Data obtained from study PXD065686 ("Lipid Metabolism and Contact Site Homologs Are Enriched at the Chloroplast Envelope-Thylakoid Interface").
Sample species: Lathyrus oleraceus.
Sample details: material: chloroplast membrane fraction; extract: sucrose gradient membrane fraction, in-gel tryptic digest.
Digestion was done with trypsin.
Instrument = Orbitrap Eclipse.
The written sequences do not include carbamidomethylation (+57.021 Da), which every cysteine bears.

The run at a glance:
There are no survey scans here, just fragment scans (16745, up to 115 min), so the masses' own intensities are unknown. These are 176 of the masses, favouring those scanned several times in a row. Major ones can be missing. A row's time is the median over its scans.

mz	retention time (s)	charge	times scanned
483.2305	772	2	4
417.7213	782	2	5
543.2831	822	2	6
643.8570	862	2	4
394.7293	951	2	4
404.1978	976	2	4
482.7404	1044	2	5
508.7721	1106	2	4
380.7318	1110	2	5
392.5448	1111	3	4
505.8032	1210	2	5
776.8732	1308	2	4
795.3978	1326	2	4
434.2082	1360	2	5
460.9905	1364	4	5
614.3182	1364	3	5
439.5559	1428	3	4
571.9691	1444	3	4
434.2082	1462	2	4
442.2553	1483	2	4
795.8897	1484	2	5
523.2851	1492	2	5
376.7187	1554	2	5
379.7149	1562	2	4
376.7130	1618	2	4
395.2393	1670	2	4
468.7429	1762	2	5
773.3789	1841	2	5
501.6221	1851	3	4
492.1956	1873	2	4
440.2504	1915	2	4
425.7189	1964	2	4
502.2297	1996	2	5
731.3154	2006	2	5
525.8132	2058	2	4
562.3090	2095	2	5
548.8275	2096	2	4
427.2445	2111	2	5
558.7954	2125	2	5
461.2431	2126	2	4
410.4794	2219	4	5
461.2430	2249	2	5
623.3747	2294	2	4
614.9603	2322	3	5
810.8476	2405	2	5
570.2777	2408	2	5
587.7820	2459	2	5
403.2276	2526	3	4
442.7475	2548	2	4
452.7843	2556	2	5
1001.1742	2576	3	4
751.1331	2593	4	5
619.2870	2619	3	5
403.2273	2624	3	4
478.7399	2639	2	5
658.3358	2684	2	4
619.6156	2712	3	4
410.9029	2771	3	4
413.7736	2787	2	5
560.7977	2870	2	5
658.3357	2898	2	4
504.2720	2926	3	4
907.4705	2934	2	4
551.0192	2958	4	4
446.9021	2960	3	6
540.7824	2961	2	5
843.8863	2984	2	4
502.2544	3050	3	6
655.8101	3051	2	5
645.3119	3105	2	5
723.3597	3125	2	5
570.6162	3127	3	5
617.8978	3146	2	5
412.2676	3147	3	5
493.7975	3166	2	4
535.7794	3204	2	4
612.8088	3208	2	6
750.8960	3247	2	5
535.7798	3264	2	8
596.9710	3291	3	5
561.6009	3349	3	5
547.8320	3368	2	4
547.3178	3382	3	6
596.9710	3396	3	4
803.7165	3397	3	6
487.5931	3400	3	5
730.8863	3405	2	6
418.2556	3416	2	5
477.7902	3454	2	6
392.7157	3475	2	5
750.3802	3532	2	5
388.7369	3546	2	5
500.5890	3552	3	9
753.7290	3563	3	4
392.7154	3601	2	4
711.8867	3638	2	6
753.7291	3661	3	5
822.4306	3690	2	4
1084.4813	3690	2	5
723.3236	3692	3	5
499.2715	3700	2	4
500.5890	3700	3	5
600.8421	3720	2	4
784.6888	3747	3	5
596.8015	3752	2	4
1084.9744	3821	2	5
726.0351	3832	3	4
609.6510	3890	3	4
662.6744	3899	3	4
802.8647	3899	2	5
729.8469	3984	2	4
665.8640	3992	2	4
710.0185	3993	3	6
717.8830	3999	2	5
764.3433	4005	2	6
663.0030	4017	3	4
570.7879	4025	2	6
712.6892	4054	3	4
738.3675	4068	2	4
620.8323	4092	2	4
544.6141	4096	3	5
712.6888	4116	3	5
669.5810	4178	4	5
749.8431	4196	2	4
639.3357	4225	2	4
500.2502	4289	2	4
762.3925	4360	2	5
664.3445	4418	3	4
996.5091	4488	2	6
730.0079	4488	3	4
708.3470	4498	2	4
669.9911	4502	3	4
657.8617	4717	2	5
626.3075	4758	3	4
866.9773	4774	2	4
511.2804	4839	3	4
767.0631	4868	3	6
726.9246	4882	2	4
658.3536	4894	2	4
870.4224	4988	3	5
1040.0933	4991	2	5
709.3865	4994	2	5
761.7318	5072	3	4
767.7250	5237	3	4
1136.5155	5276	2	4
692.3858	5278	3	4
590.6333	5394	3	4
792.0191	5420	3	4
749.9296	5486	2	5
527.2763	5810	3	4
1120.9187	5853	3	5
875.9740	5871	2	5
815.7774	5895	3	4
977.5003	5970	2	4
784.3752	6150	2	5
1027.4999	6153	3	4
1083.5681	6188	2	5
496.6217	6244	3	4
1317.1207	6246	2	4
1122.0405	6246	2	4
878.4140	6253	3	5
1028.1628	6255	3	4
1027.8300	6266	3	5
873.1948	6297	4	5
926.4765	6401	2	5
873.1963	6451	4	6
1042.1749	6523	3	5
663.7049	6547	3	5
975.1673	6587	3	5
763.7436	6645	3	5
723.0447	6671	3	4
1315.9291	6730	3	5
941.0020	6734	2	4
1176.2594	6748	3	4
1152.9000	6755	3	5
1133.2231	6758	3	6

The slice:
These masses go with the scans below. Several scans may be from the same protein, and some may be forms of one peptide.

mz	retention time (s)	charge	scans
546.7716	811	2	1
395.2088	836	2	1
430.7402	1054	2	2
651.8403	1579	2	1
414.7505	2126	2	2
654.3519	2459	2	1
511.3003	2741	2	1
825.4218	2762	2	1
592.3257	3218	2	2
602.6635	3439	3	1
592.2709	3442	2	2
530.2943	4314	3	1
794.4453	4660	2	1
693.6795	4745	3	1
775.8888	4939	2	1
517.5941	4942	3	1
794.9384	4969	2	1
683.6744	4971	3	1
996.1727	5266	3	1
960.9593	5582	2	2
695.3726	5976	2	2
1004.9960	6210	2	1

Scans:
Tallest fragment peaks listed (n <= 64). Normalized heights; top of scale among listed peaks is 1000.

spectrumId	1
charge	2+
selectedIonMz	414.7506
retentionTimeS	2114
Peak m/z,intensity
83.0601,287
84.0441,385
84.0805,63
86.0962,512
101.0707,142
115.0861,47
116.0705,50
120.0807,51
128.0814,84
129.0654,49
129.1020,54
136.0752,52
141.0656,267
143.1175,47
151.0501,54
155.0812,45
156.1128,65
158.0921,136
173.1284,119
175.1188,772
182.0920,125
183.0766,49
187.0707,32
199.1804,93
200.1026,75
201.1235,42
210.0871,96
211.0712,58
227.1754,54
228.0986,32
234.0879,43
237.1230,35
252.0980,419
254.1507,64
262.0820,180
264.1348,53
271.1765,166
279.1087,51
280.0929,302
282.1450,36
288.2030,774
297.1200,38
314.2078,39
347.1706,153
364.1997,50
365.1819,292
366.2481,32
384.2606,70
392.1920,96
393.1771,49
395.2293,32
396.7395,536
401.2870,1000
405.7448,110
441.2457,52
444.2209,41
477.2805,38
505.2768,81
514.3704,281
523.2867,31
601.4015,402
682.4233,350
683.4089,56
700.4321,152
Best hit: QAVELLR (prob. 40%); alternatively QAVEILR (prob. 40%)
Protein: Pentatricopeptide repeat-containing protein (KIW84_036170, A0A9D4Y3M6), if the peptide is right
What each peak is for the leading candidate: 401.2870 y3; 288.2030 y2; 175.1188 y1; 86.0962 imm. L/I; 84.0441 imm. E-18; 682.4233 y6-18; 271.1765 a3; 700.4321 y6; 101.0707 a1; 158.0921 y1-17; 182.0920 b2-18; 405.7448 prec-18^2; 199.1804 int(LL-28); 200.1026 b2; 384.2606 y3-17; 683.4089 y6-17; 227.1754 int(LL); 183.0766 b2-17; 282.1450 b3-17; 523.2867 b5-18

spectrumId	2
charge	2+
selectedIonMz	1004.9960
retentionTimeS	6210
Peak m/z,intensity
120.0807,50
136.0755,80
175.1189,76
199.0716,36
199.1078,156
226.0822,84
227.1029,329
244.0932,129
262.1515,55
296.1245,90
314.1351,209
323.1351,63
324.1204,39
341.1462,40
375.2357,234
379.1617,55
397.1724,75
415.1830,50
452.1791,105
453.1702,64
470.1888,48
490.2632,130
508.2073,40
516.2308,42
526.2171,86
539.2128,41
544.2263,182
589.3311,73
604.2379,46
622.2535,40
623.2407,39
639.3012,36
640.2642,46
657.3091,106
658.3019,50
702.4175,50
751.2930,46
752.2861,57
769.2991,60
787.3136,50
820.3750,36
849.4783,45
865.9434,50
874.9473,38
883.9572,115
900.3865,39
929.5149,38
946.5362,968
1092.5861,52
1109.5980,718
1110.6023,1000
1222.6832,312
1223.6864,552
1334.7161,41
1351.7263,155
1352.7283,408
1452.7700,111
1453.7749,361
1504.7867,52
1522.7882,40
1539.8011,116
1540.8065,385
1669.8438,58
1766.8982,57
Best hit: ENPESTEIYPFLVDLSR (prob. 99%)
Protein: Thioredoxin-like protein cdsp32 (KIW84_060030, A0A9D5A4L7)
What each peak is: 946.5362 y8; 1109.5980 y9; 227.1029 int(PE); 1222.6832 y10; 375.2357 y3; 314.1351 int(PES); 544.2263 int(PESTE); 199.1078 int(PE-28); 1351.7263 y11; 490.2632 y4; 244.0932 b2; 1539.8011 y13; 1452.7700 y12; 657.3091 int(PESTEI); 452.1791 b4-18; 296.1245 int(PES-18); 226.0822 b2-18; 136.0755 imm. Y; 175.1189 y1; 589.3311 y5; 323.1351 b3-18; 769.2991 b7-18; 262.1515 y2; 787.3136 b7; 415.1830 int(PEST); 702.4175 y6; 120.0807 imm. F; 470.1888 b4; 640.2642 b6-18; 849.4783 y7; 539.2128 b5-18; 1522.7882 y13-17; 341.1462 b3; 324.1204 b3-17; 874.9473 y15-17^2; 929.5149 y8-17

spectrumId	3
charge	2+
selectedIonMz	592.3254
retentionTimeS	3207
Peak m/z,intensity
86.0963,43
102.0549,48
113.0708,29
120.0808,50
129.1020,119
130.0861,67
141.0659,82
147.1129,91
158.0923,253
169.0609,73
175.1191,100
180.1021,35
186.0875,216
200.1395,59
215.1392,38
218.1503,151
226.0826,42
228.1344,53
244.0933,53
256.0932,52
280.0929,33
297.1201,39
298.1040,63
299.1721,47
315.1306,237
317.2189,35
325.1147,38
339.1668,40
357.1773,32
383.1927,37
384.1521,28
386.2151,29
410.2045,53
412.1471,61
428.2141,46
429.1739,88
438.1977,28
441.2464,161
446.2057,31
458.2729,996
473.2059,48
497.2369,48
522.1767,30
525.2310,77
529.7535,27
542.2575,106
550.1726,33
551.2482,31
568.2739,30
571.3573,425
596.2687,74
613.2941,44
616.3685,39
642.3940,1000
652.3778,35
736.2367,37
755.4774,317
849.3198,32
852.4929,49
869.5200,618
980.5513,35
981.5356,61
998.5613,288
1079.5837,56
Best hit: NAENLAIPSVR (prob. 99%)
Protein: Uncharacterized protein (KIW84_071393, A0A9D4VKF0)
What each peak is: 642.3940 y6; 458.2729 y4; 869.5200 y8; 571.3573 y5; 755.4774 y7; 998.5613 y9; 158.0923 a2; 315.1306 b3; 186.0875 b2; 441.2464 y4-17; 542.2575 b5; 175.1191 y1; 429.1739 b4; 525.2310 b5-17; 596.2687 b6-17; 169.0609 b2-17; 298.1040 b3-17; 981.5356 y9-17; 412.1471 b4-17; 200.1395 int(NL-28); 228.1344 int(NL); 244.0933 int(EN); 852.4929 y8-17; 102.0549 imm. E; 299.1721 int(NLA); 428.2141 int(AENL); 613.2941 b6; 86.0963 imm. L/I; 226.0826 int(EN-18); 339.1668 int(ENL-18); 297.1201 b3-18; 980.5513 y9-18; 357.1773 int(ENL)

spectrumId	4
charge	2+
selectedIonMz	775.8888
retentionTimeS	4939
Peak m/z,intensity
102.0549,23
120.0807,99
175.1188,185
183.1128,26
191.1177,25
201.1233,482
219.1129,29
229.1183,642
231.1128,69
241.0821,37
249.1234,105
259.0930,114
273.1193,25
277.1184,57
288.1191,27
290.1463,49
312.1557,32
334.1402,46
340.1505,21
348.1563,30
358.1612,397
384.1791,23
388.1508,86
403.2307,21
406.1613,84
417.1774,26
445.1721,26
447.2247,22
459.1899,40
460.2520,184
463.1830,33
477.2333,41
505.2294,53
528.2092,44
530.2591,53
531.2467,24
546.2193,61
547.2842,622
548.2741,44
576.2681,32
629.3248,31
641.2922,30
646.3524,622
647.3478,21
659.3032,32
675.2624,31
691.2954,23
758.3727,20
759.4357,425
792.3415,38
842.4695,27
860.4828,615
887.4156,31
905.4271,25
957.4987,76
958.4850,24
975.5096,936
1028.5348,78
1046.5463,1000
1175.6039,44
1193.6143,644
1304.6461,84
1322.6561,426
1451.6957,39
Best hit: VEEFADTLVSGLDR (prob. 99%)
Protein: PsbP domain-containing protein 3 (KIW84_050260, A0A9D4WJ57)
What each peak is: 1046.5463 y10; 975.5096 y9; 1193.6143 y11; 229.1183 b2; 547.2842 y5; 646.3524 y6; 860.4828 y8; 201.1233 a2; 1322.6561 y12; 759.4357 y7; 358.1612 b3; 175.1188 y1; 460.2520 y4; 259.0930 int(EE); 249.1234 int(EF-28); 120.0807 imm. F; 388.1508 int(EEF-18); 1304.6461 y12-18; 406.1613 int(EEF); 1028.5348 y10-18; 957.4987 y9-18; 277.1184 int(EF); 505.2294 b4; 530.2591 y5-17; 290.1463 y2; 334.1402 int(FAD); 1175.6039 y11-18; 548.2741 a5; 477.2333 a4; 1451.6957 y13; 792.3415 b7; 241.0821 int(EE-18); 463.1830 int(EFAD); 576.2681 b5; 887.4156 b8-18; 629.3248 y6-17; 348.1563 int(EFA); 219.1129 int(FA); 288.1191 int(ADT); 842.4695 y8-18; 273.1193 y2-17; 905.4271 b8; 191.1177 int(FA-28); 958.4850 y9-17; 691.2954 b6; 102.0549 imm. E; 403.2307 y3; 340.1505 b3-18

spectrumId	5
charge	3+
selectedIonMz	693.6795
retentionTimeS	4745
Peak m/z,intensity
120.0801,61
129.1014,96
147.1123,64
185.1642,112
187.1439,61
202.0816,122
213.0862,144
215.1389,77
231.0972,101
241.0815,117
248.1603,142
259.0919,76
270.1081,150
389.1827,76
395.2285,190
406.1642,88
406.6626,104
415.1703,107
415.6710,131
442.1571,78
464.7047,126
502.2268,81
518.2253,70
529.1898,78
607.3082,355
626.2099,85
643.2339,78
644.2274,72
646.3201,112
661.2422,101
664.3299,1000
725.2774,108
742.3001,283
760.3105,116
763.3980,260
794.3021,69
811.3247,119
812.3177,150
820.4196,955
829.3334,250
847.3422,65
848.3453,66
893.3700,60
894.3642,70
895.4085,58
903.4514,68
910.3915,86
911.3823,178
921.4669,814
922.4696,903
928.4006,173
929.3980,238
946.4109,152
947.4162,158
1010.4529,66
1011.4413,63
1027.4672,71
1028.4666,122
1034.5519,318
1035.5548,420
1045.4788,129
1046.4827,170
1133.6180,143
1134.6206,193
Best hit: EESNSNVSVVITGVGPDFTK (prob. 99%)
Protein: PsbP domain-containing protein 3 (KIW84_050260, A0A9D4WJ57)
What each peak is: 664.3299 y6; 820.4196 y8; 922.4696 y9+i; 921.4669 y9; 607.3082 y5; 1034.5519 y10; 742.3001 b7-18; 763.3980 y7; 829.3334 b8-18; 1134.6206 y11+i; 395.2285 y3; 928.4006 b9-18; 947.4162 b9+i; 946.4109 b9; 270.1081 int(GPD); 213.0862 int(PD); 1133.6180 y11; 248.1603 y2; 1045.4788 b10; 202.0816 int(SN); 241.0815 b2-18; 760.3105 b7; 646.3201 y6-18; 231.0972 a2; 661.2422 b6; 129.1014 y1-18; 643.2339 b6-18; 529.1898 b5-18; 442.1571 b4-18; 215.1389 int(IT); 259.0919 b2; 1027.4672 b10-18; 903.4514 y9-18; 848.3453 b8+i; 847.3422 b8; 147.1123 y1; 187.1439 int(IT-28); 120.0801 imm. F

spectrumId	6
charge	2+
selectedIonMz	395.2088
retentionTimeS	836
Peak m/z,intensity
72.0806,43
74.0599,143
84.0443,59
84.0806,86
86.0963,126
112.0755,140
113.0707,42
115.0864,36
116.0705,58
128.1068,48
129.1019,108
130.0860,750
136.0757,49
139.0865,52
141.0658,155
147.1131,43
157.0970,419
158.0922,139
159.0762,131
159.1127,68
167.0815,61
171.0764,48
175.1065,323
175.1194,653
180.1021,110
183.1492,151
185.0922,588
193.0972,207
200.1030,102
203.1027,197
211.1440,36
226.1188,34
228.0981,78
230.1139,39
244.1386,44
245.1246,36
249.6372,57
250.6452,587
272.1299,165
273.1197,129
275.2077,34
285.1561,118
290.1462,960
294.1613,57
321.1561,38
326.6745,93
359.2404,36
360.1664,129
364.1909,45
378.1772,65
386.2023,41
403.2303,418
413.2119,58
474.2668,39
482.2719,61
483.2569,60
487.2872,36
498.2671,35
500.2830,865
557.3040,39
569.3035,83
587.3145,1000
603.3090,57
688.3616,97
Best hit: TGEVIDR (prob. 70%)
Protein: Cullin-3A (KIW84_043961, A0A9D4XGJ4), if the peptide is right
What each peak is: 290.1462 y2; 175.1194 y1; 403.2303 y3; 141.0658 b2-18; 74.0599 a1; 158.0922 y1-17; 159.0762 b2; 273.1197 y2-17; 86.0963 imm. L/I; 688.3616 y6; 84.0443 imm. E-18; 72.0806 imm. V; 386.2023 prec-18^2

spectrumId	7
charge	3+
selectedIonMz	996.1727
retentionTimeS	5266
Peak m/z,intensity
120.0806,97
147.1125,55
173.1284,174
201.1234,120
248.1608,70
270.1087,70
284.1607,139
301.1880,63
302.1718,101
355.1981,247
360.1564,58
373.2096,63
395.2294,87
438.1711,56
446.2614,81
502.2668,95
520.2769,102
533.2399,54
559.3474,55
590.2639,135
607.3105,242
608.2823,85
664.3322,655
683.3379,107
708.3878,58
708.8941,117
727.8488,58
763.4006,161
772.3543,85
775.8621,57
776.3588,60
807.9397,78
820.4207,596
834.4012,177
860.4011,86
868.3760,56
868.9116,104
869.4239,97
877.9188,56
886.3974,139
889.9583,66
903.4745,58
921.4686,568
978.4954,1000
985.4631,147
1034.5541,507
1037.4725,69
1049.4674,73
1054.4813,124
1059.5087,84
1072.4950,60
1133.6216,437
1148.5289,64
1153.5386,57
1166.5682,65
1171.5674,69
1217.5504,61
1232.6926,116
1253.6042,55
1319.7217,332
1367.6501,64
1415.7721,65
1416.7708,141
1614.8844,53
Compared with scan 5, the neutral mass is about 907.48 Da heavier. Recurring here: that scan's y3, y5, y6, y7, y8, y9, y10 and y11. Moved by the same mass: that scan's b2 to 1166.5682 (b10 here).
Best hit: SLTAFYPKEESNSNVSVVITGVGPDFTK (prob. 99%)
Protein: PsbP domain-containing protein 3 (KIW84_050260, A0A9D4WJ57)
What each peak is: 664.3322 y6; 820.4207 y8; 921.4686 y9; 1034.5541 y10; 1133.6216 y11; 1319.7217 y13; 355.1981 b4-18; 607.3105 y5; 834.4012 b15^2; 173.1284 a2; 763.4006 y7; 284.1607 b3-18; 201.1234 b2; 1232.6926 y12; 683.3379 b6; 868.9116 b16-18^2; 520.2769 b5; 302.1718 b3; 120.0806 imm. F; 502.2668 b5-18; 395.2294 y3; 248.1608 y2; 270.1087 int(GPD); 1166.5682 b10; 1367.6501 b12; 373.2096 b4; 776.3588 b14-17^2; 727.8488 b13^2; 360.1564 int(PDF); 775.8621 b14-18^2; 877.9188 b16^2; 147.1125 y1; 1253.6042 b11

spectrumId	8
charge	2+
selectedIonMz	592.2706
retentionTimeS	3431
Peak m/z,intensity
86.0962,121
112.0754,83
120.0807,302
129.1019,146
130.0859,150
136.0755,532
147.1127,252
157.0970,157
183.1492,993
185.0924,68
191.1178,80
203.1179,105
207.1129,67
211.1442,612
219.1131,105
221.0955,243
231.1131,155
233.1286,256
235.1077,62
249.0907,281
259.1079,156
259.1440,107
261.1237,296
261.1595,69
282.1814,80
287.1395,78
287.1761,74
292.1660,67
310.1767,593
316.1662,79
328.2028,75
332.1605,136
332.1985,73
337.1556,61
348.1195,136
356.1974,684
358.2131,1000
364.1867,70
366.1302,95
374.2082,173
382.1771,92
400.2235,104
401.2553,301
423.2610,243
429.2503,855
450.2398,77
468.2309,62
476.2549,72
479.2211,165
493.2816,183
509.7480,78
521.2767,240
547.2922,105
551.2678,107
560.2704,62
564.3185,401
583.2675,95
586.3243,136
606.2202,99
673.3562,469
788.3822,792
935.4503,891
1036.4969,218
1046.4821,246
Best hit: M[Oxidation]TFDSYLYK (prob. 99%)
Protein: Geranylgeranyl diphosphate reductase, chloroplastic (KIW84_041657, A0A9D4XD85)
What each peak is: 935.4503 y7; 788.3822 y6; 310.1767 y2; 136.0755 imm. Y; 673.3562 y5; 120.0807 imm. F; 249.0907 b2; 147.1127 y1; 423.2610 y3; 221.0955 a2; 1036.4969 y8; 130.0859 y1-17; 129.1019 y1-18; 332.1605 b3-64; 348.1195 int(DSY-18); 586.3243 y4; 86.0962 imm. L/I; 583.2675 prec-18^2; 366.1302 int(DSY); 509.7480 y8-18^2; 364.1867 int(SYL); 185.0924 b2-64; 292.1660 y2-18; 560.2704 prec-64^2; 468.2309 y7^2

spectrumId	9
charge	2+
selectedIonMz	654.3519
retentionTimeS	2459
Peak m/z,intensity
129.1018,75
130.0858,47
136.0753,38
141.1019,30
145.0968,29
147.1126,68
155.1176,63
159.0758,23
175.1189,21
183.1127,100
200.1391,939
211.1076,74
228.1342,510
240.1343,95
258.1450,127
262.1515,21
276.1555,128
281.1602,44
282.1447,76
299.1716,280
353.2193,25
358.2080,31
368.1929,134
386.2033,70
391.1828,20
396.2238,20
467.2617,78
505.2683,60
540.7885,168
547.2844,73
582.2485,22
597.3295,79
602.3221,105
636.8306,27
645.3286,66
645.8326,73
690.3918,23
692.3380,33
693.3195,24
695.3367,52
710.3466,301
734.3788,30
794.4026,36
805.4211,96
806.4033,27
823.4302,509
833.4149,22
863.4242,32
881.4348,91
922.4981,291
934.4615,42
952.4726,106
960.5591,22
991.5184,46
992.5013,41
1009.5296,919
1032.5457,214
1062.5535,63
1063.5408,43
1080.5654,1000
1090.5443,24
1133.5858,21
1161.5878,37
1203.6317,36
Best hit: NLASVIYRDEK (prob. 99%)
Protein: Protein hhl1 (KIW84_052824, A0A9D4WT78)
What each peak is: 1080.5654 y9; 200.1391 a2; 1009.5296 y8; 228.1342 b2; 823.4302 y6; 710.3466 y5; 922.4981 y7; 299.1716 b3; 1032.5457 b9; 540.7885 y9^2; 368.1929 b4-18; 276.1555 y2; 258.1450 y2-18; 805.4211 y6-18; 597.3295 y10^2; 467.2617 b5-18; 282.1447 b3-17; 129.1018 y1-18; 211.1076 b2-17; 645.8326 prec-17^2; 547.2844 y4; 386.2033 b4; 147.1126 y1; 1062.5535 y9-18; 505.2683 y8^2; 130.0858 y1-17; 991.5184 y8-18; 281.1602 b3-18; 1063.5408 y9-17; 992.5013 y8-17; 136.0753 imm. Y; 1161.5878 b10; 692.3380 y5-18; 358.2080 a4; 806.4033 y6-17; 693.3195 y5-17; 159.0758 int(AS); 391.1828 y3

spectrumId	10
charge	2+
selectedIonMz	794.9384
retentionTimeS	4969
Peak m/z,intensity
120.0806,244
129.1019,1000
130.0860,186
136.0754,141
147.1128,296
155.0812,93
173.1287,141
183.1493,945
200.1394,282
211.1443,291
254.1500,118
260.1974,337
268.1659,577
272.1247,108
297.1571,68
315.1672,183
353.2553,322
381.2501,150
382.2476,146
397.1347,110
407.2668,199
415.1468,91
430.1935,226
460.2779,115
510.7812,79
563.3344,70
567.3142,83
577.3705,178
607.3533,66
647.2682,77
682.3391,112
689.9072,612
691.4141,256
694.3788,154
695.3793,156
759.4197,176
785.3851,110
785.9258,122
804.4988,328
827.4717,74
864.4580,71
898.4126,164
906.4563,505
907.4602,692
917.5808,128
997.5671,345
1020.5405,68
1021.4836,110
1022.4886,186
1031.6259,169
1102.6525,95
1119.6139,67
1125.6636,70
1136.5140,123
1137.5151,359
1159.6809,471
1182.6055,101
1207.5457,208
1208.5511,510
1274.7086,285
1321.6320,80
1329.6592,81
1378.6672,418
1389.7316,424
Best hit: AKDN[Deamidated]GANIINGLFLK (prob. 99%)
Protein: Geranylgeranyl diphosphate reductase, chloroplastic (KIW84_041657, A0A9D4XD85)
What each peak is: 129.1019 y1-18; 1159.6809 y11; 1389.7316 y13; 260.1974 y2; 804.4988 y7; 147.1128 y1; 1274.7086 y12; 200.1394 b2; 691.4141 y6; 120.0806 imm. F; 430.1935 b4; 407.2668 y3; 130.0860 y1-17; 315.1672 b3; 577.3705 y5; 759.4197 y14^2; 1031.6259 y9; 695.3793 y13^2; 917.5808 y8; 785.9258 prec-18^2; 785.3851 b8; 1182.6055 b12; 1102.6525 y10; 297.1571 b3-18

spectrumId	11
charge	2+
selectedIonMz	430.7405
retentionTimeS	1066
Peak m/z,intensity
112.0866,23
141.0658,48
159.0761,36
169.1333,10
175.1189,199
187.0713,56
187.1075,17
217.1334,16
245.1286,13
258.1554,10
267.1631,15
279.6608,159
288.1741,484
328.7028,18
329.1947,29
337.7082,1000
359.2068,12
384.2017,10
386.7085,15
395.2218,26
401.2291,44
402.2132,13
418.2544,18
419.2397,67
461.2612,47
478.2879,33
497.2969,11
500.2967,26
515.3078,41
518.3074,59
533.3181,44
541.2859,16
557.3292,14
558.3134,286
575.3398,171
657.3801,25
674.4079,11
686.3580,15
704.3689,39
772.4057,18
Best hit: ADVPFRR (prob. 99%)
Protein: Photosystem II CP47 reaction center protein (psbB, D5MAL6)
What each peak is: 337.7082 y5^2; 288.1741 y4^2; 558.3134 y4-17; 175.1189 y1; 575.3398 y4; 279.6608 y4-17^2; 187.0713 b2; 461.2612 y3-17; 401.2291 int(PFR); 159.0761 a2; 478.2879 y3; 329.1947 y5-17^2; 395.2218 y6^2; 500.2967 int(VPFR); 657.3801 y5-17; 112.0866 imm. R-17; 772.4057 y6-17; 217.1334 int(PF-28); 686.3580 b6; 386.7085 y6-17^2; 557.3292 y4-18; 245.1286 int(PF); 674.4079 y5

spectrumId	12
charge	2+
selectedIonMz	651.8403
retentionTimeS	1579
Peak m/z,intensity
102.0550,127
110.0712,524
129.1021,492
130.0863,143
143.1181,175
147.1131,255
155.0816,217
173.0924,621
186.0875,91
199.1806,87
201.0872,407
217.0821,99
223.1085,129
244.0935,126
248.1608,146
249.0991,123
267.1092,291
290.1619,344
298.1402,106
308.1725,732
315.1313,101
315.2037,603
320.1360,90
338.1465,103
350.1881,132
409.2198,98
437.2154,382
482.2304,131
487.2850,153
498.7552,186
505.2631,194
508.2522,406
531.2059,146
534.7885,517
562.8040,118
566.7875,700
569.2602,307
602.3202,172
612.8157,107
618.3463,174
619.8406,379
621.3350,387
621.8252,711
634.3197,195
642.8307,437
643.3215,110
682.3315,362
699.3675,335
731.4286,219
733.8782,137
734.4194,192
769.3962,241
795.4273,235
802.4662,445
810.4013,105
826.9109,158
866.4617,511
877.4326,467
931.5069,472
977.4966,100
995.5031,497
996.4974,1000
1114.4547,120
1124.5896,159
Best hit: GIHEALISSM[Oxidation]TK (prob. 99%)
Protein: Uncharacterized protein (KIW84_071393, A0A9D4VKF0)
What each peak is: 308.1725 b3; 566.7875 y10^2; 110.0712 imm. H; 534.7885 y10-64^2; 866.4617 y8; 995.5031 y9; 129.1021 y1-18; 931.5069 y9-64; 802.4662 y8-64; 642.8307 prec-18^2; 508.2522 b5; 621.3350 b6; 437.2154 b4; 619.8406 prec-64^2; 290.1619 b3-18; 569.2602 y5; 147.1131 y1; 795.4273 y7; 731.4286 y7-64; 505.2631 y5-64; 734.4194 b7; 143.1181 a2; 618.3463 y6-64; 248.1608 y2; 130.0863 y1-17; 482.2304 y4; 102.0550 imm. E; 643.3215 prec-17^2; 338.1465 int(HEA); 977.4966 y9-18; 409.2198 a4; 320.1360 int(HEA-18)

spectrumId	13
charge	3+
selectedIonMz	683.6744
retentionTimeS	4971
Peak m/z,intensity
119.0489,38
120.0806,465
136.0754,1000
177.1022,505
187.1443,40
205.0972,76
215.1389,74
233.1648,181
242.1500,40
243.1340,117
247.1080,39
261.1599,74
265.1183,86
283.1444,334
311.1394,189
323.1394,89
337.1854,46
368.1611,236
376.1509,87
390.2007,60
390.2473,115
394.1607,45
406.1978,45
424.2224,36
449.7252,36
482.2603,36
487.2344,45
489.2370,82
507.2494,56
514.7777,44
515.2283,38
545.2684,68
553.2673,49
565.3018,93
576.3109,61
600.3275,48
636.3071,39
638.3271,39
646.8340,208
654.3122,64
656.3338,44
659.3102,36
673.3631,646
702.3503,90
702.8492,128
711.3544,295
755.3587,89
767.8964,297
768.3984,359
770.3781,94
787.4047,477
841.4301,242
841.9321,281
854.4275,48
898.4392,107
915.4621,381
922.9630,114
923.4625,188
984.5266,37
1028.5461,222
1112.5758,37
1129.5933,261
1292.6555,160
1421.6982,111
Best hit: GFYFIEYTLQNPGESRK (prob. 99%)
Protein: PsbP domain-containing protein 3 (KIW84_050260, A0A9D4WJ57)
What each peak is: 136.0754 imm. Y; 673.3631 y6; 177.1022 a2; 787.4047 y7; 120.0806 imm. F; 915.4621 y8; 768.3984 y13^2+i; 283.1444 int(FY-28); 767.8964 y13^2; 711.3544 y12^2; 841.9321 y14^2+i; 1129.5933 y10; 841.4301 y14^2; 368.1611 b3; 1028.5461 y9; 646.8340 y11^2; 311.1394 int(FY); 923.4625 y15^2+i; 233.1648 int(FI-28); 1292.6555 y11; 702.8492 y12-18^2+i; 243.1340 int(IE); 390.2473 y3; 922.9630 y15^2; 1421.6982 y12; 898.4392 y8-17; 770.3781 y7-17; 565.3018 y10^2; 702.3503 y12-18^2; 376.1509 int(EYT-18); 265.1183 int(YT); 205.0972 b2; 215.1389 int(TL); 261.1599 int(FI); 576.3109 y5; 390.2007 int(FIE); 553.2673 int(YFIE); 337.1854 y6^2; 394.1607 int(EYT); 406.1978 int(IEY); 487.2344 a4; 514.7777 y9^2; 656.3338 y6-17; 242.1500 int(LQ); 187.1443 int(TL-28); 247.1080 int(YT-18); 515.2283 b4; 1112.5758 y10-17; 424.2224 int(YFI); 449.7252 y8-17^2

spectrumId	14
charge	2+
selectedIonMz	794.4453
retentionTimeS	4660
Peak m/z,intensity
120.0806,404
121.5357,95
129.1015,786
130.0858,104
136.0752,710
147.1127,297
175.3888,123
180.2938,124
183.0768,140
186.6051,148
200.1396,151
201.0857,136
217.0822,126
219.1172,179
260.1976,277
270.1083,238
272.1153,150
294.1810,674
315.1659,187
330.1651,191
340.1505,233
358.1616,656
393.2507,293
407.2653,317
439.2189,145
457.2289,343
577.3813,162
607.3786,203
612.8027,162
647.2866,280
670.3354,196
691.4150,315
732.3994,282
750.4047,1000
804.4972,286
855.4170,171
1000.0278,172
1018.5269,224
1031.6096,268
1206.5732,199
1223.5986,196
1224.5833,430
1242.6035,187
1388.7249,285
Relative to scan 10, this peptide measures about 0.99 Da lighter. Shared peaks include scan 10's b2, b3, y1, y2, y3, y6 and y7.
Best hit: AKDNGANIINGLFLK (prob. 99%)
Protein: Geranylgeranyl diphosphate reductase, chloroplastic (KIW84_041657, A0A9D4XD85)
What each peak is: 129.1015 y1-18; 120.0806 imm. F; 407.2653 y3; 691.4150 y6; 147.1127 y1; 804.4972 y7; 260.1976 y2; 315.1659 b3; 200.1396 b2; 130.0858 y1-17

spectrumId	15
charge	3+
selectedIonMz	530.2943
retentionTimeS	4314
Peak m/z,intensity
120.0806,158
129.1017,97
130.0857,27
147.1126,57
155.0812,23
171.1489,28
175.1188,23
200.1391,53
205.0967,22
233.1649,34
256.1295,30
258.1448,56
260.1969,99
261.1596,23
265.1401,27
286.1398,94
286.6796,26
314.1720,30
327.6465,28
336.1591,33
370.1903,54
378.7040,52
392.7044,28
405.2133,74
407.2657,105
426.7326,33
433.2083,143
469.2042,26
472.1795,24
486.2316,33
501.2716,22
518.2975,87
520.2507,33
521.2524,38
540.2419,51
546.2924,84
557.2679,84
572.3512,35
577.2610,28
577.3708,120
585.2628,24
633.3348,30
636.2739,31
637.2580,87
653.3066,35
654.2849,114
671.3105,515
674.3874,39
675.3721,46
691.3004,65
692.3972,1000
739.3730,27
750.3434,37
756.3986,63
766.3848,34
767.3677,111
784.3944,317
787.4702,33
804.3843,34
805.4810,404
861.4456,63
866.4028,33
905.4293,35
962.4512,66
Same neutral mass as scan 10, at another charge, but 11 min earlier. A modification may sit on another residue here, which would move the fragments between the two sites. Recurring here: scan 10's b2, y1, y2, y3 and y5.
Best hit: AKDNGANIIN[Deamidated]GLFLK (prob. 99%)
Protein: Geranylgeranyl diphosphate reductase, chloroplastic (KIW84_041657, A0A9D4XD85)
What each peak is: 692.3972 y6; 671.3105 b7; 805.4810 y7; 784.3944 b8; 120.0806 imm. F; 433.2083 int(N[Deamidated]GLF); 577.3708 y5; 654.2849 b7-17; 767.3677 b8-17; 407.2657 y3; 260.1969 y2; 129.1017 y1-18; 286.1398 int(IN[Deamidated]G); 557.2679 b6; 756.3986 a8; 147.1126 y1; 200.1391 b2; 540.2419 b6-17; 675.3721 y6-17; 653.3066 b7-18; 233.1649 int(LF-28); 766.3848 b8-18; 336.1591 b7^2; 486.2316 b5; 392.7044 b8^2; 327.6465 b7-17^2; 130.0857 y1-17; 469.2042 b5-17; 261.1596 int(LF)

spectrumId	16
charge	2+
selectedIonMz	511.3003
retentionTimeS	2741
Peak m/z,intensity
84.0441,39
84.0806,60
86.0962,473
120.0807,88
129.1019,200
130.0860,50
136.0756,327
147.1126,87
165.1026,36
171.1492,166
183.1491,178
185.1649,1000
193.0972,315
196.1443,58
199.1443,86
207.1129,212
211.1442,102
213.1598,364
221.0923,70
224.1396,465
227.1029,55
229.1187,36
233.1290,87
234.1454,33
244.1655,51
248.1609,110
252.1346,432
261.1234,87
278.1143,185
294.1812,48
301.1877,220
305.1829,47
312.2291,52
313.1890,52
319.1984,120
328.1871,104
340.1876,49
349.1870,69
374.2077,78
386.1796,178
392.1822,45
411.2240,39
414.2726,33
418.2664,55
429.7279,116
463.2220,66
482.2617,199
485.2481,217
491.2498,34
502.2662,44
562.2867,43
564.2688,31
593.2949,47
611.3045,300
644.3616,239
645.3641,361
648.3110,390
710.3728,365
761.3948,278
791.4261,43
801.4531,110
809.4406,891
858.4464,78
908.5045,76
Best hit: LVVVEYATK (prob. 99%)
Protein: Thioredoxin-like protein cdsp32 (KIW84_060030, A0A9D5A4L7)
What each peak is: 185.1649 a2; 809.4406 y7; 86.0962 imm. L/I; 710.3728 y6; 213.1598 b2; 136.0756 imm. Y; 611.3045 y5; 301.1877 y3-18; 129.1019 y1-18; 482.2617 y4; 171.1492 int(VV-28); 319.1984 y3; 248.1609 y2; 328.1871 int(VVE); 147.1126 y1; 199.1443 int(VV); 908.5045 y8; 463.2220 int(VEYA); 84.0806 imm. K-17; 312.2291 b3; 130.0860 y1-17; 593.2949 y5-18; 392.1822 int(VEY); 791.4261 y7-18; 84.0441 imm. E-18; 229.1187 int(VE); 491.2498 int(VVEY)

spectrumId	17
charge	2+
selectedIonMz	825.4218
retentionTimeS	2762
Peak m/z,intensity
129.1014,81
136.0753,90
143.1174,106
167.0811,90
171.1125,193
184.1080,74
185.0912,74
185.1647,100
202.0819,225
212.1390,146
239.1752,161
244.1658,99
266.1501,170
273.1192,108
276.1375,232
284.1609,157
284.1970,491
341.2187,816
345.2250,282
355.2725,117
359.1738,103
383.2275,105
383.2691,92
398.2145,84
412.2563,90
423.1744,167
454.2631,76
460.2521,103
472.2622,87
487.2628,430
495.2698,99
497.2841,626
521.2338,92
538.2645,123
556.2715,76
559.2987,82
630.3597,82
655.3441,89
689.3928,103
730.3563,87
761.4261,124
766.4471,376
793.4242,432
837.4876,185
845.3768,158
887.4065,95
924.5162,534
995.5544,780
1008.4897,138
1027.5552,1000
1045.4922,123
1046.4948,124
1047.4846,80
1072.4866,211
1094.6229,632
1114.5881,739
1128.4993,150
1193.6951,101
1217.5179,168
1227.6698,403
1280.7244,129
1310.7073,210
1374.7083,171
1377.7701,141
Best hit: M[Oxidation]KM[Oxidation]ISPSNVAVDIGR (prob. 99%)
Protein: Geranylgeranyl diphosphate reductase, chloroplastic (KIW84_041657, A0A9D4XD85)
What each peak is: 1027.5552 y10; 1114.5881 y11; 793.4242 prec-64^2; 1227.6698 y12; 345.2250 y3; 276.1375 b2; 1310.7073 y13-64; 1374.7083 y13; 423.1744 b3; 212.1390 b2-64; 460.2521 y4; 359.1738 b3-64; 472.2622 b4-64; 630.3597 y6
Another precursor seems to contribute: SNAPSVVASAPVASAPPK/2 at m/z 825.45, with 202.0819 b2; 244.1658 y2; 273.1192 b3; 341.2187 y3; 412.2563 y4; 556.2715 b6; 655.3441 b7; 766.4471 y8; 837.4876 y9; 924.5162 y10; 995.5544 y11; 1094.6229 y12; 1193.6951 y13; 1280.7244 y14; 1377.7701 y15

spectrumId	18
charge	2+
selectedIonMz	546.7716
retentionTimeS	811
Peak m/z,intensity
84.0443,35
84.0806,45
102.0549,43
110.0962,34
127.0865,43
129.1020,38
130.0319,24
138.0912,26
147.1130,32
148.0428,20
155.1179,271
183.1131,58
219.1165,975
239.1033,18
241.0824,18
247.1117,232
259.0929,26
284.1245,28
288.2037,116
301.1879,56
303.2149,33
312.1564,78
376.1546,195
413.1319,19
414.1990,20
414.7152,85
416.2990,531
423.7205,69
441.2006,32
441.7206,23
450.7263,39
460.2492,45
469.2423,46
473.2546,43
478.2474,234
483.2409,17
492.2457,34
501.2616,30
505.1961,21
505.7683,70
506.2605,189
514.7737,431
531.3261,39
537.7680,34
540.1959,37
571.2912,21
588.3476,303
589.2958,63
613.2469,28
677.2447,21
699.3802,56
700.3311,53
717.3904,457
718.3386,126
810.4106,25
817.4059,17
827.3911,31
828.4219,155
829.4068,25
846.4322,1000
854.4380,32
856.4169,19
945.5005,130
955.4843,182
Best hit: M[Oxidation]VEEGDLRK (prob. 99%)
Protein: Geranylgeranyl diphosphate reductase, chloroplastic (KIW84_041657, A0A9D4XD85)
What each peak is: 846.4322 y7; 219.1165 a2; 416.2990 y3; 717.3904 y6; 514.7737 prec-64^2; 588.3476 y5; 247.1117 b2; 376.1546 b3; 828.4219 y7-18; 945.5005 y8; 414.7152 y7-18^2; 312.1564 b3-64; 423.7205 y7^2; 183.1131 b2-64; 699.3802 y6-18; 84.0806 imm. K-17; 473.2546 y8^2; 102.0549 imm. E; 531.3261 y4; 129.1020 y1-18; 84.0443 imm. E-18; 537.7680 prec-18^2; 303.2149 y2; 147.1130 y1; 441.2006 b4-64; 613.2469 b6-64; 259.0929 int(EE); 829.4068 y7-17; 677.2447 b6; 505.1961 b4; 241.0824 int(EE-18)

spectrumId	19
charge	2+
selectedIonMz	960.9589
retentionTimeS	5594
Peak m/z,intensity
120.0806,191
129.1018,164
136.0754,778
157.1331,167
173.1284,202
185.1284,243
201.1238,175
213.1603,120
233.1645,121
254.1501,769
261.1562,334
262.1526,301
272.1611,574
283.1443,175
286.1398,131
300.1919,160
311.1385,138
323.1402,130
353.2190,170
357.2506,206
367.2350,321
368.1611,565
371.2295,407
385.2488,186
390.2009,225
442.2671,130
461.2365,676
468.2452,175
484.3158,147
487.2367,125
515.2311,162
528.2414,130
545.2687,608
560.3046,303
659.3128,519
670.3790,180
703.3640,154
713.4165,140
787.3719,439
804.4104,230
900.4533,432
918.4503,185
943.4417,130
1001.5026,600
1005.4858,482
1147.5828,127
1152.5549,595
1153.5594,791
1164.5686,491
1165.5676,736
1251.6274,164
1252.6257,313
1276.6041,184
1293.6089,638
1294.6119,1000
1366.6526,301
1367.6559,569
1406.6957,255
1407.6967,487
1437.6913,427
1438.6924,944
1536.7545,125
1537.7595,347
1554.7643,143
Relative to scan 13, this peptide measures about 128.10 Da lighter. Recurring here: that scan's b3 and b4. Moved by the same mass: scan 13's y3 to 262.1526 (y2 here), y6 to 545.2687 (y5 here), y7 to 659.3128 (y6 here), y8 to 787.3719 (y7 here), y9 to 900.4533 (y8 here).
Best hit: GFYFIEYTLQNPGESR (prob. 99%)
Protein: PsbP domain-containing protein 3 (KIW84_050260, A0A9D4WJ57)
What each peak is: 1294.6119 y11+i; 136.0754 imm. Y; 1293.6089 y11; 545.2687 y5; 1001.5026 y9; 368.1611 b3; 659.3128 y6; 1164.5686 y10; 787.3719 y7; 900.4533 y8; 262.1526 y2; 1406.6957 y12; 390.2009 int(FIE); 120.0806 imm. F; 515.2311 b4; 528.2414 y5-17; 487.2367 a4

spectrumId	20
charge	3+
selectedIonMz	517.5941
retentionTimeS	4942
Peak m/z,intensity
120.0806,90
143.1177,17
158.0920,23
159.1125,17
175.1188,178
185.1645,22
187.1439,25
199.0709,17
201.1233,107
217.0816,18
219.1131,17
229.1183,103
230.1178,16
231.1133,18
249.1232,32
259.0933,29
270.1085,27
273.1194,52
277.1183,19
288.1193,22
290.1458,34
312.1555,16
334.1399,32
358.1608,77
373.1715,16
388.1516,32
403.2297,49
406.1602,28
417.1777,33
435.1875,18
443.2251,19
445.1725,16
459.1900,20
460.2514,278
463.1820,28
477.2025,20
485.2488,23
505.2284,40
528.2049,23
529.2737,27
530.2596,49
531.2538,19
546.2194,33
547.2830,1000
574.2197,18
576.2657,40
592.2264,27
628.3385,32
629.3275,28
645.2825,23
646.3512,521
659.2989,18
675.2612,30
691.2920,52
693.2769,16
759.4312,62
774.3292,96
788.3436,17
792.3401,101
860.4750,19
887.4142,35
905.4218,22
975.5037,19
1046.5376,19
Same neutral mass as scan 4, at another charge and at about the same time. Recurring here: that scan's y3, y4, y5, y6, y7, y8, y9 and y10.
Best hit: VEEFADTLVSGLDR (prob. 99%)
Protein: PsbP domain-containing protein 3 (KIW84_050260, A0A9D4WJ57)
What each peak is: 547.2830 y5; 646.3512 y6; 460.2514 y4; 175.1188 y1; 201.1233 a2; 229.1183 b2; 792.3401 b7; 774.3292 b7-18; 120.0806 imm. F; 358.1608 b3; 759.4312 y7; 273.1194 y2-17; 691.2920 b6; 403.2297 y3; 530.2596 y5-17; 505.2284 b4; 576.2657 b5; 887.4142 b8-18; 290.1458 y2; 628.3385 y6-18; 334.1399 int(FAD); 249.1232 int(EF-28); 388.1516 int(EEF-18); 259.0933 int(EE); 629.3275 y6-17; 406.1602 int(EEF); 463.1820 int(EFAD); 270.1085 int(ADT-18); 529.2737 y5-18; 158.0920 y1-17; 905.4218 b8; 288.1193 int(ADT); 443.2251 y4-17; 277.1183 int(EF); 1046.5376 y10; 975.5037 y9; 860.4750 y8; 435.1875 int(FADT); 217.0816 int(DT); 199.0709 int(DT-18); 219.1131 int(FA); 373.1715 int(SGLD)

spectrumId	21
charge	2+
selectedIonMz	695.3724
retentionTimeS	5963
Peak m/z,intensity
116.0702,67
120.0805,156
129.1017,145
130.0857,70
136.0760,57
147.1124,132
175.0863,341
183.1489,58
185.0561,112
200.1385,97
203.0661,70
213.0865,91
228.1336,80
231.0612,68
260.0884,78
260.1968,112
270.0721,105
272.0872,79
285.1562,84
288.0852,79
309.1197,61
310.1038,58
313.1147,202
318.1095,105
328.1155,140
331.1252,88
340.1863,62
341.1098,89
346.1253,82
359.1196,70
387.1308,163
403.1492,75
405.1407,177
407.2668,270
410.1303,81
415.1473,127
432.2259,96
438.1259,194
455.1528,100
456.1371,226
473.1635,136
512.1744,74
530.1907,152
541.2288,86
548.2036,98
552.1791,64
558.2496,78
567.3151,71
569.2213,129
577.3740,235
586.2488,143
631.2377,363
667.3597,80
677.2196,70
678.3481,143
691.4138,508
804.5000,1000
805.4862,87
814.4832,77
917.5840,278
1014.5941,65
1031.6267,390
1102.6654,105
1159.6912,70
Compared with scan 15, this peptide measures about 199.13 Da lighter. The peaks in common include scan 15's y1, y2, y3 and y5.
Best hit: DN[Deamidated]GANIINGLFLK (prob. 98%)
Protein: Geranylgeranyl diphosphate reductase, chloroplastic (KIW84_041657, A0A9D4XD85)
What each peak is: 804.5000 y7; 691.4138 y6; 1031.6267 y9; 917.5840 y8; 407.2668 y3; 577.3740 y5; 456.1371 b5-17; 120.0805 imm. F; 129.1017 y1-18; 586.2488 b6; 473.1635 b5; 147.1124 y1; 569.2213 b6-17; 260.1968 y2; 270.0721 b3-18; 1102.6654 y10; 455.1528 b5-18; 200.1385 int(NI-28); 432.2259 int(NGLF); 341.1098 b4-18; 331.1252 a4; 285.1562 int(ING); 228.1336 int(NI); 288.0852 b3; 558.2496 a6; 260.0884 a3; 130.0857 y1-17; 359.1196 b4; 203.0661 a2; 1159.6912 y11; 231.0612 b2; 1014.5941 y9-17

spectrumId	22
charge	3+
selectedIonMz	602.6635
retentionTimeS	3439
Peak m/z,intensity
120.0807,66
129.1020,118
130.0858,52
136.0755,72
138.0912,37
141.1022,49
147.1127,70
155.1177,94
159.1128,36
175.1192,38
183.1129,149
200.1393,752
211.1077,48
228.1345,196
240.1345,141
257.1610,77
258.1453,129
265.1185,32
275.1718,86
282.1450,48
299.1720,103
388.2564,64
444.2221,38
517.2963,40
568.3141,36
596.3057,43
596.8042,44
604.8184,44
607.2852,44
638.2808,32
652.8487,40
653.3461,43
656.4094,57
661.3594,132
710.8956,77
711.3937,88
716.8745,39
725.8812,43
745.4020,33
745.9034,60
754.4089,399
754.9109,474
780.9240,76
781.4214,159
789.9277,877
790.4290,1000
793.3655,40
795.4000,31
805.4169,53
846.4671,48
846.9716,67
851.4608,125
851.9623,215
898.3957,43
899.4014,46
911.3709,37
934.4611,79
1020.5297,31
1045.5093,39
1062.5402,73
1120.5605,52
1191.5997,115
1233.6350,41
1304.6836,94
Compared with scan 9, this peptide measures about 498.28 Da heavier. Shared peaks include scan 9's b2, b3 and y1. Shifted by that mass, divided by the ion's charge: scan 9's y8^2 to 754.4089 (y12^2 here), y9^2 to 789.9277 (y13^2 here), y10^2 to 846.4671 (y14^2 here).
Best hit: NLASVIYRDEKEIQK (prob. 99%)
Protein: Protein hhl1 (KIW84_052824, A0A9D4WT78)
What each peak is: 790.4290 y13^2+i; 789.9277 y13^2; 200.1393 a2; 754.9109 y12^2+i; 754.4089 y12^2; 228.1345 b2; 781.4214 y13-17^2; 661.3594 y10^2; 258.1453 y2-17; 129.1020 y1-18; 1191.5997 y9-17; 299.1720 b3; 1304.6836 y10-17; 711.3937 y11^2+i; 275.1718 y2; 257.1610 y2-18; 710.8956 y11^2; 780.9240 y13-18^2; 136.0755 imm. Y; 147.1127 y1; 846.9716 y14^2+i; 388.2564 y3; 745.9034 y12-17^2; 130.0858 y1-17; 846.4671 y14^2; 282.1450 b3-17; 211.1077 b2-17; 596.8042 y9-17^2+i; 604.8184 y9^2; 596.3057 y9-17^2; 653.3461 y10-17^2+i; 652.8487 y10-17^2; 517.2963 y4; 138.0912 y2^2; 745.4020 y12-18^2

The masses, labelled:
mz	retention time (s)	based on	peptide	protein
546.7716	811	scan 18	M[Oxidation]VEEGDLRK	Geranylgeranyl diphosphate reductase, chloroplastic (A0A9D4XD85)
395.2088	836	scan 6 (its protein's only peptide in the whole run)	TGEVIDR (uncertain)	Cullin-3A (A0A9D4XGJ4), if the peptide is right (rests on one peptide)
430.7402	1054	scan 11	ADVPFRR	psbB
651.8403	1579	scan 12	GIHEALISSM[Oxidation]TK	Uncharacterized protein (A0A9D4VKF0)
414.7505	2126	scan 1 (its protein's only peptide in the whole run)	QAVELLR (only a guess)	Pentatricopeptide repeat-containing protein (A0A9D4Y3M6), if the peptide is right (rests on one peptide)
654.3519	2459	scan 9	NLASVIYRDEK	Protein hhl1 (A0A9D4WT78)
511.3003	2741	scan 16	LVVVEYATK	Thioredoxin-like protein cdsp32 (A0A9D5A4L7)
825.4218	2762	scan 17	M[Oxidation]KM[Oxidation]ISPSNVAVDIGR	Geranylgeranyl diphosphate reductase, chloroplastic (A0A9D4XD85)
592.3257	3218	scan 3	NAENLAIPSVR	Uncharacterized protein (A0A9D4VKF0)
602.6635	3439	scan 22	NLASVIYRDEKEIQK	Protein hhl1 (A0A9D4WT78)
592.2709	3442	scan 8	M[Oxidation]TFDSYLYK	Geranylgeranyl diphosphate reductase, chloroplastic (A0A9D4XD85)
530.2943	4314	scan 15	AKDNGANIIN[Deamidated]GLFLK	Geranylgeranyl diphosphate reductase, chloroplastic (A0A9D4XD85)
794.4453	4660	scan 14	AKDNGANIINGLFLK	Geranylgeranyl diphosphate reductase, chloroplastic (A0A9D4XD85)
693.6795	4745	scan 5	EESNSNVSVVITGVGPDFTK	PsbP domain-containing protein 3 (A0A9D4WJ57)
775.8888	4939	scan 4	VEEFADTLVSGLDR	PsbP domain-containing protein 3 (A0A9D4WJ57)
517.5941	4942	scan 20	VEEFADTLVSGLDR	PsbP domain-containing protein 3 (A0A9D4WJ57)
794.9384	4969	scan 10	AKDN[Deamidated]GANIINGLFLK	Geranylgeranyl diphosphate reductase, chloroplastic (A0A9D4XD85)
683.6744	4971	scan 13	GFYFIEYTLQNPGESRK	PsbP domain-containing protein 3 (A0A9D4WJ57)
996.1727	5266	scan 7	SLTAFYPKEESNSNVSVVITGVGPDFTK	PsbP domain-containing protein 3 (A0A9D4WJ57)
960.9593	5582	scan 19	GFYFIEYTLQNPGESR	PsbP domain-containing protein 3 (A0A9D4WJ57)
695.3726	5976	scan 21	DN[Deamidated]GANIINGLFLK	Geranylgeranyl diphosphate reductase, chloroplastic (A0A9D4XD85)
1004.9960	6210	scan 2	ENPESTEIYPFLVDLSR	Thioredoxin-like protein cdsp32 (A0A9D5A4L7)

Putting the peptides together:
- Scans 2 and 16: 2 peptides of Thioredoxin-like protein cdsp32 (KIW84_060030, A0A9D5A4L7). These scans cover residues 90-115 of its 179 residues.
- Scans 3 and 12: 2 peptides of Uncharacterized protein (KIW84_071393, A0A9D4VKF0). These scans cover residues 108-118 and 307-318 of its 333 residues.
- Scans 4, 5, 7, 13, 19 and 20: 5 peptides of PsbP domain-containing protein 3 (KIW84_050260, A0A9D4WJ57). These scans cover residues 113-140, 147-160 and 180-196 of its 243 residues.
- Scans 8, 10, 14, 15, 17, 18 and 21: 5 peptides of Geranylgeranyl diphosphate reductase, chloroplastic (KIW84_041657, A0A9D4XD85). These scans cover residues 115-129, 153-167, 365-373 and 418-426 of its 462 residues.
- Scans 9 and 22: 2 peptides of Protein hhl1 (KIW84_052824, A0A9D4WT78). These scans cover residues 130-144 of its 237 residues.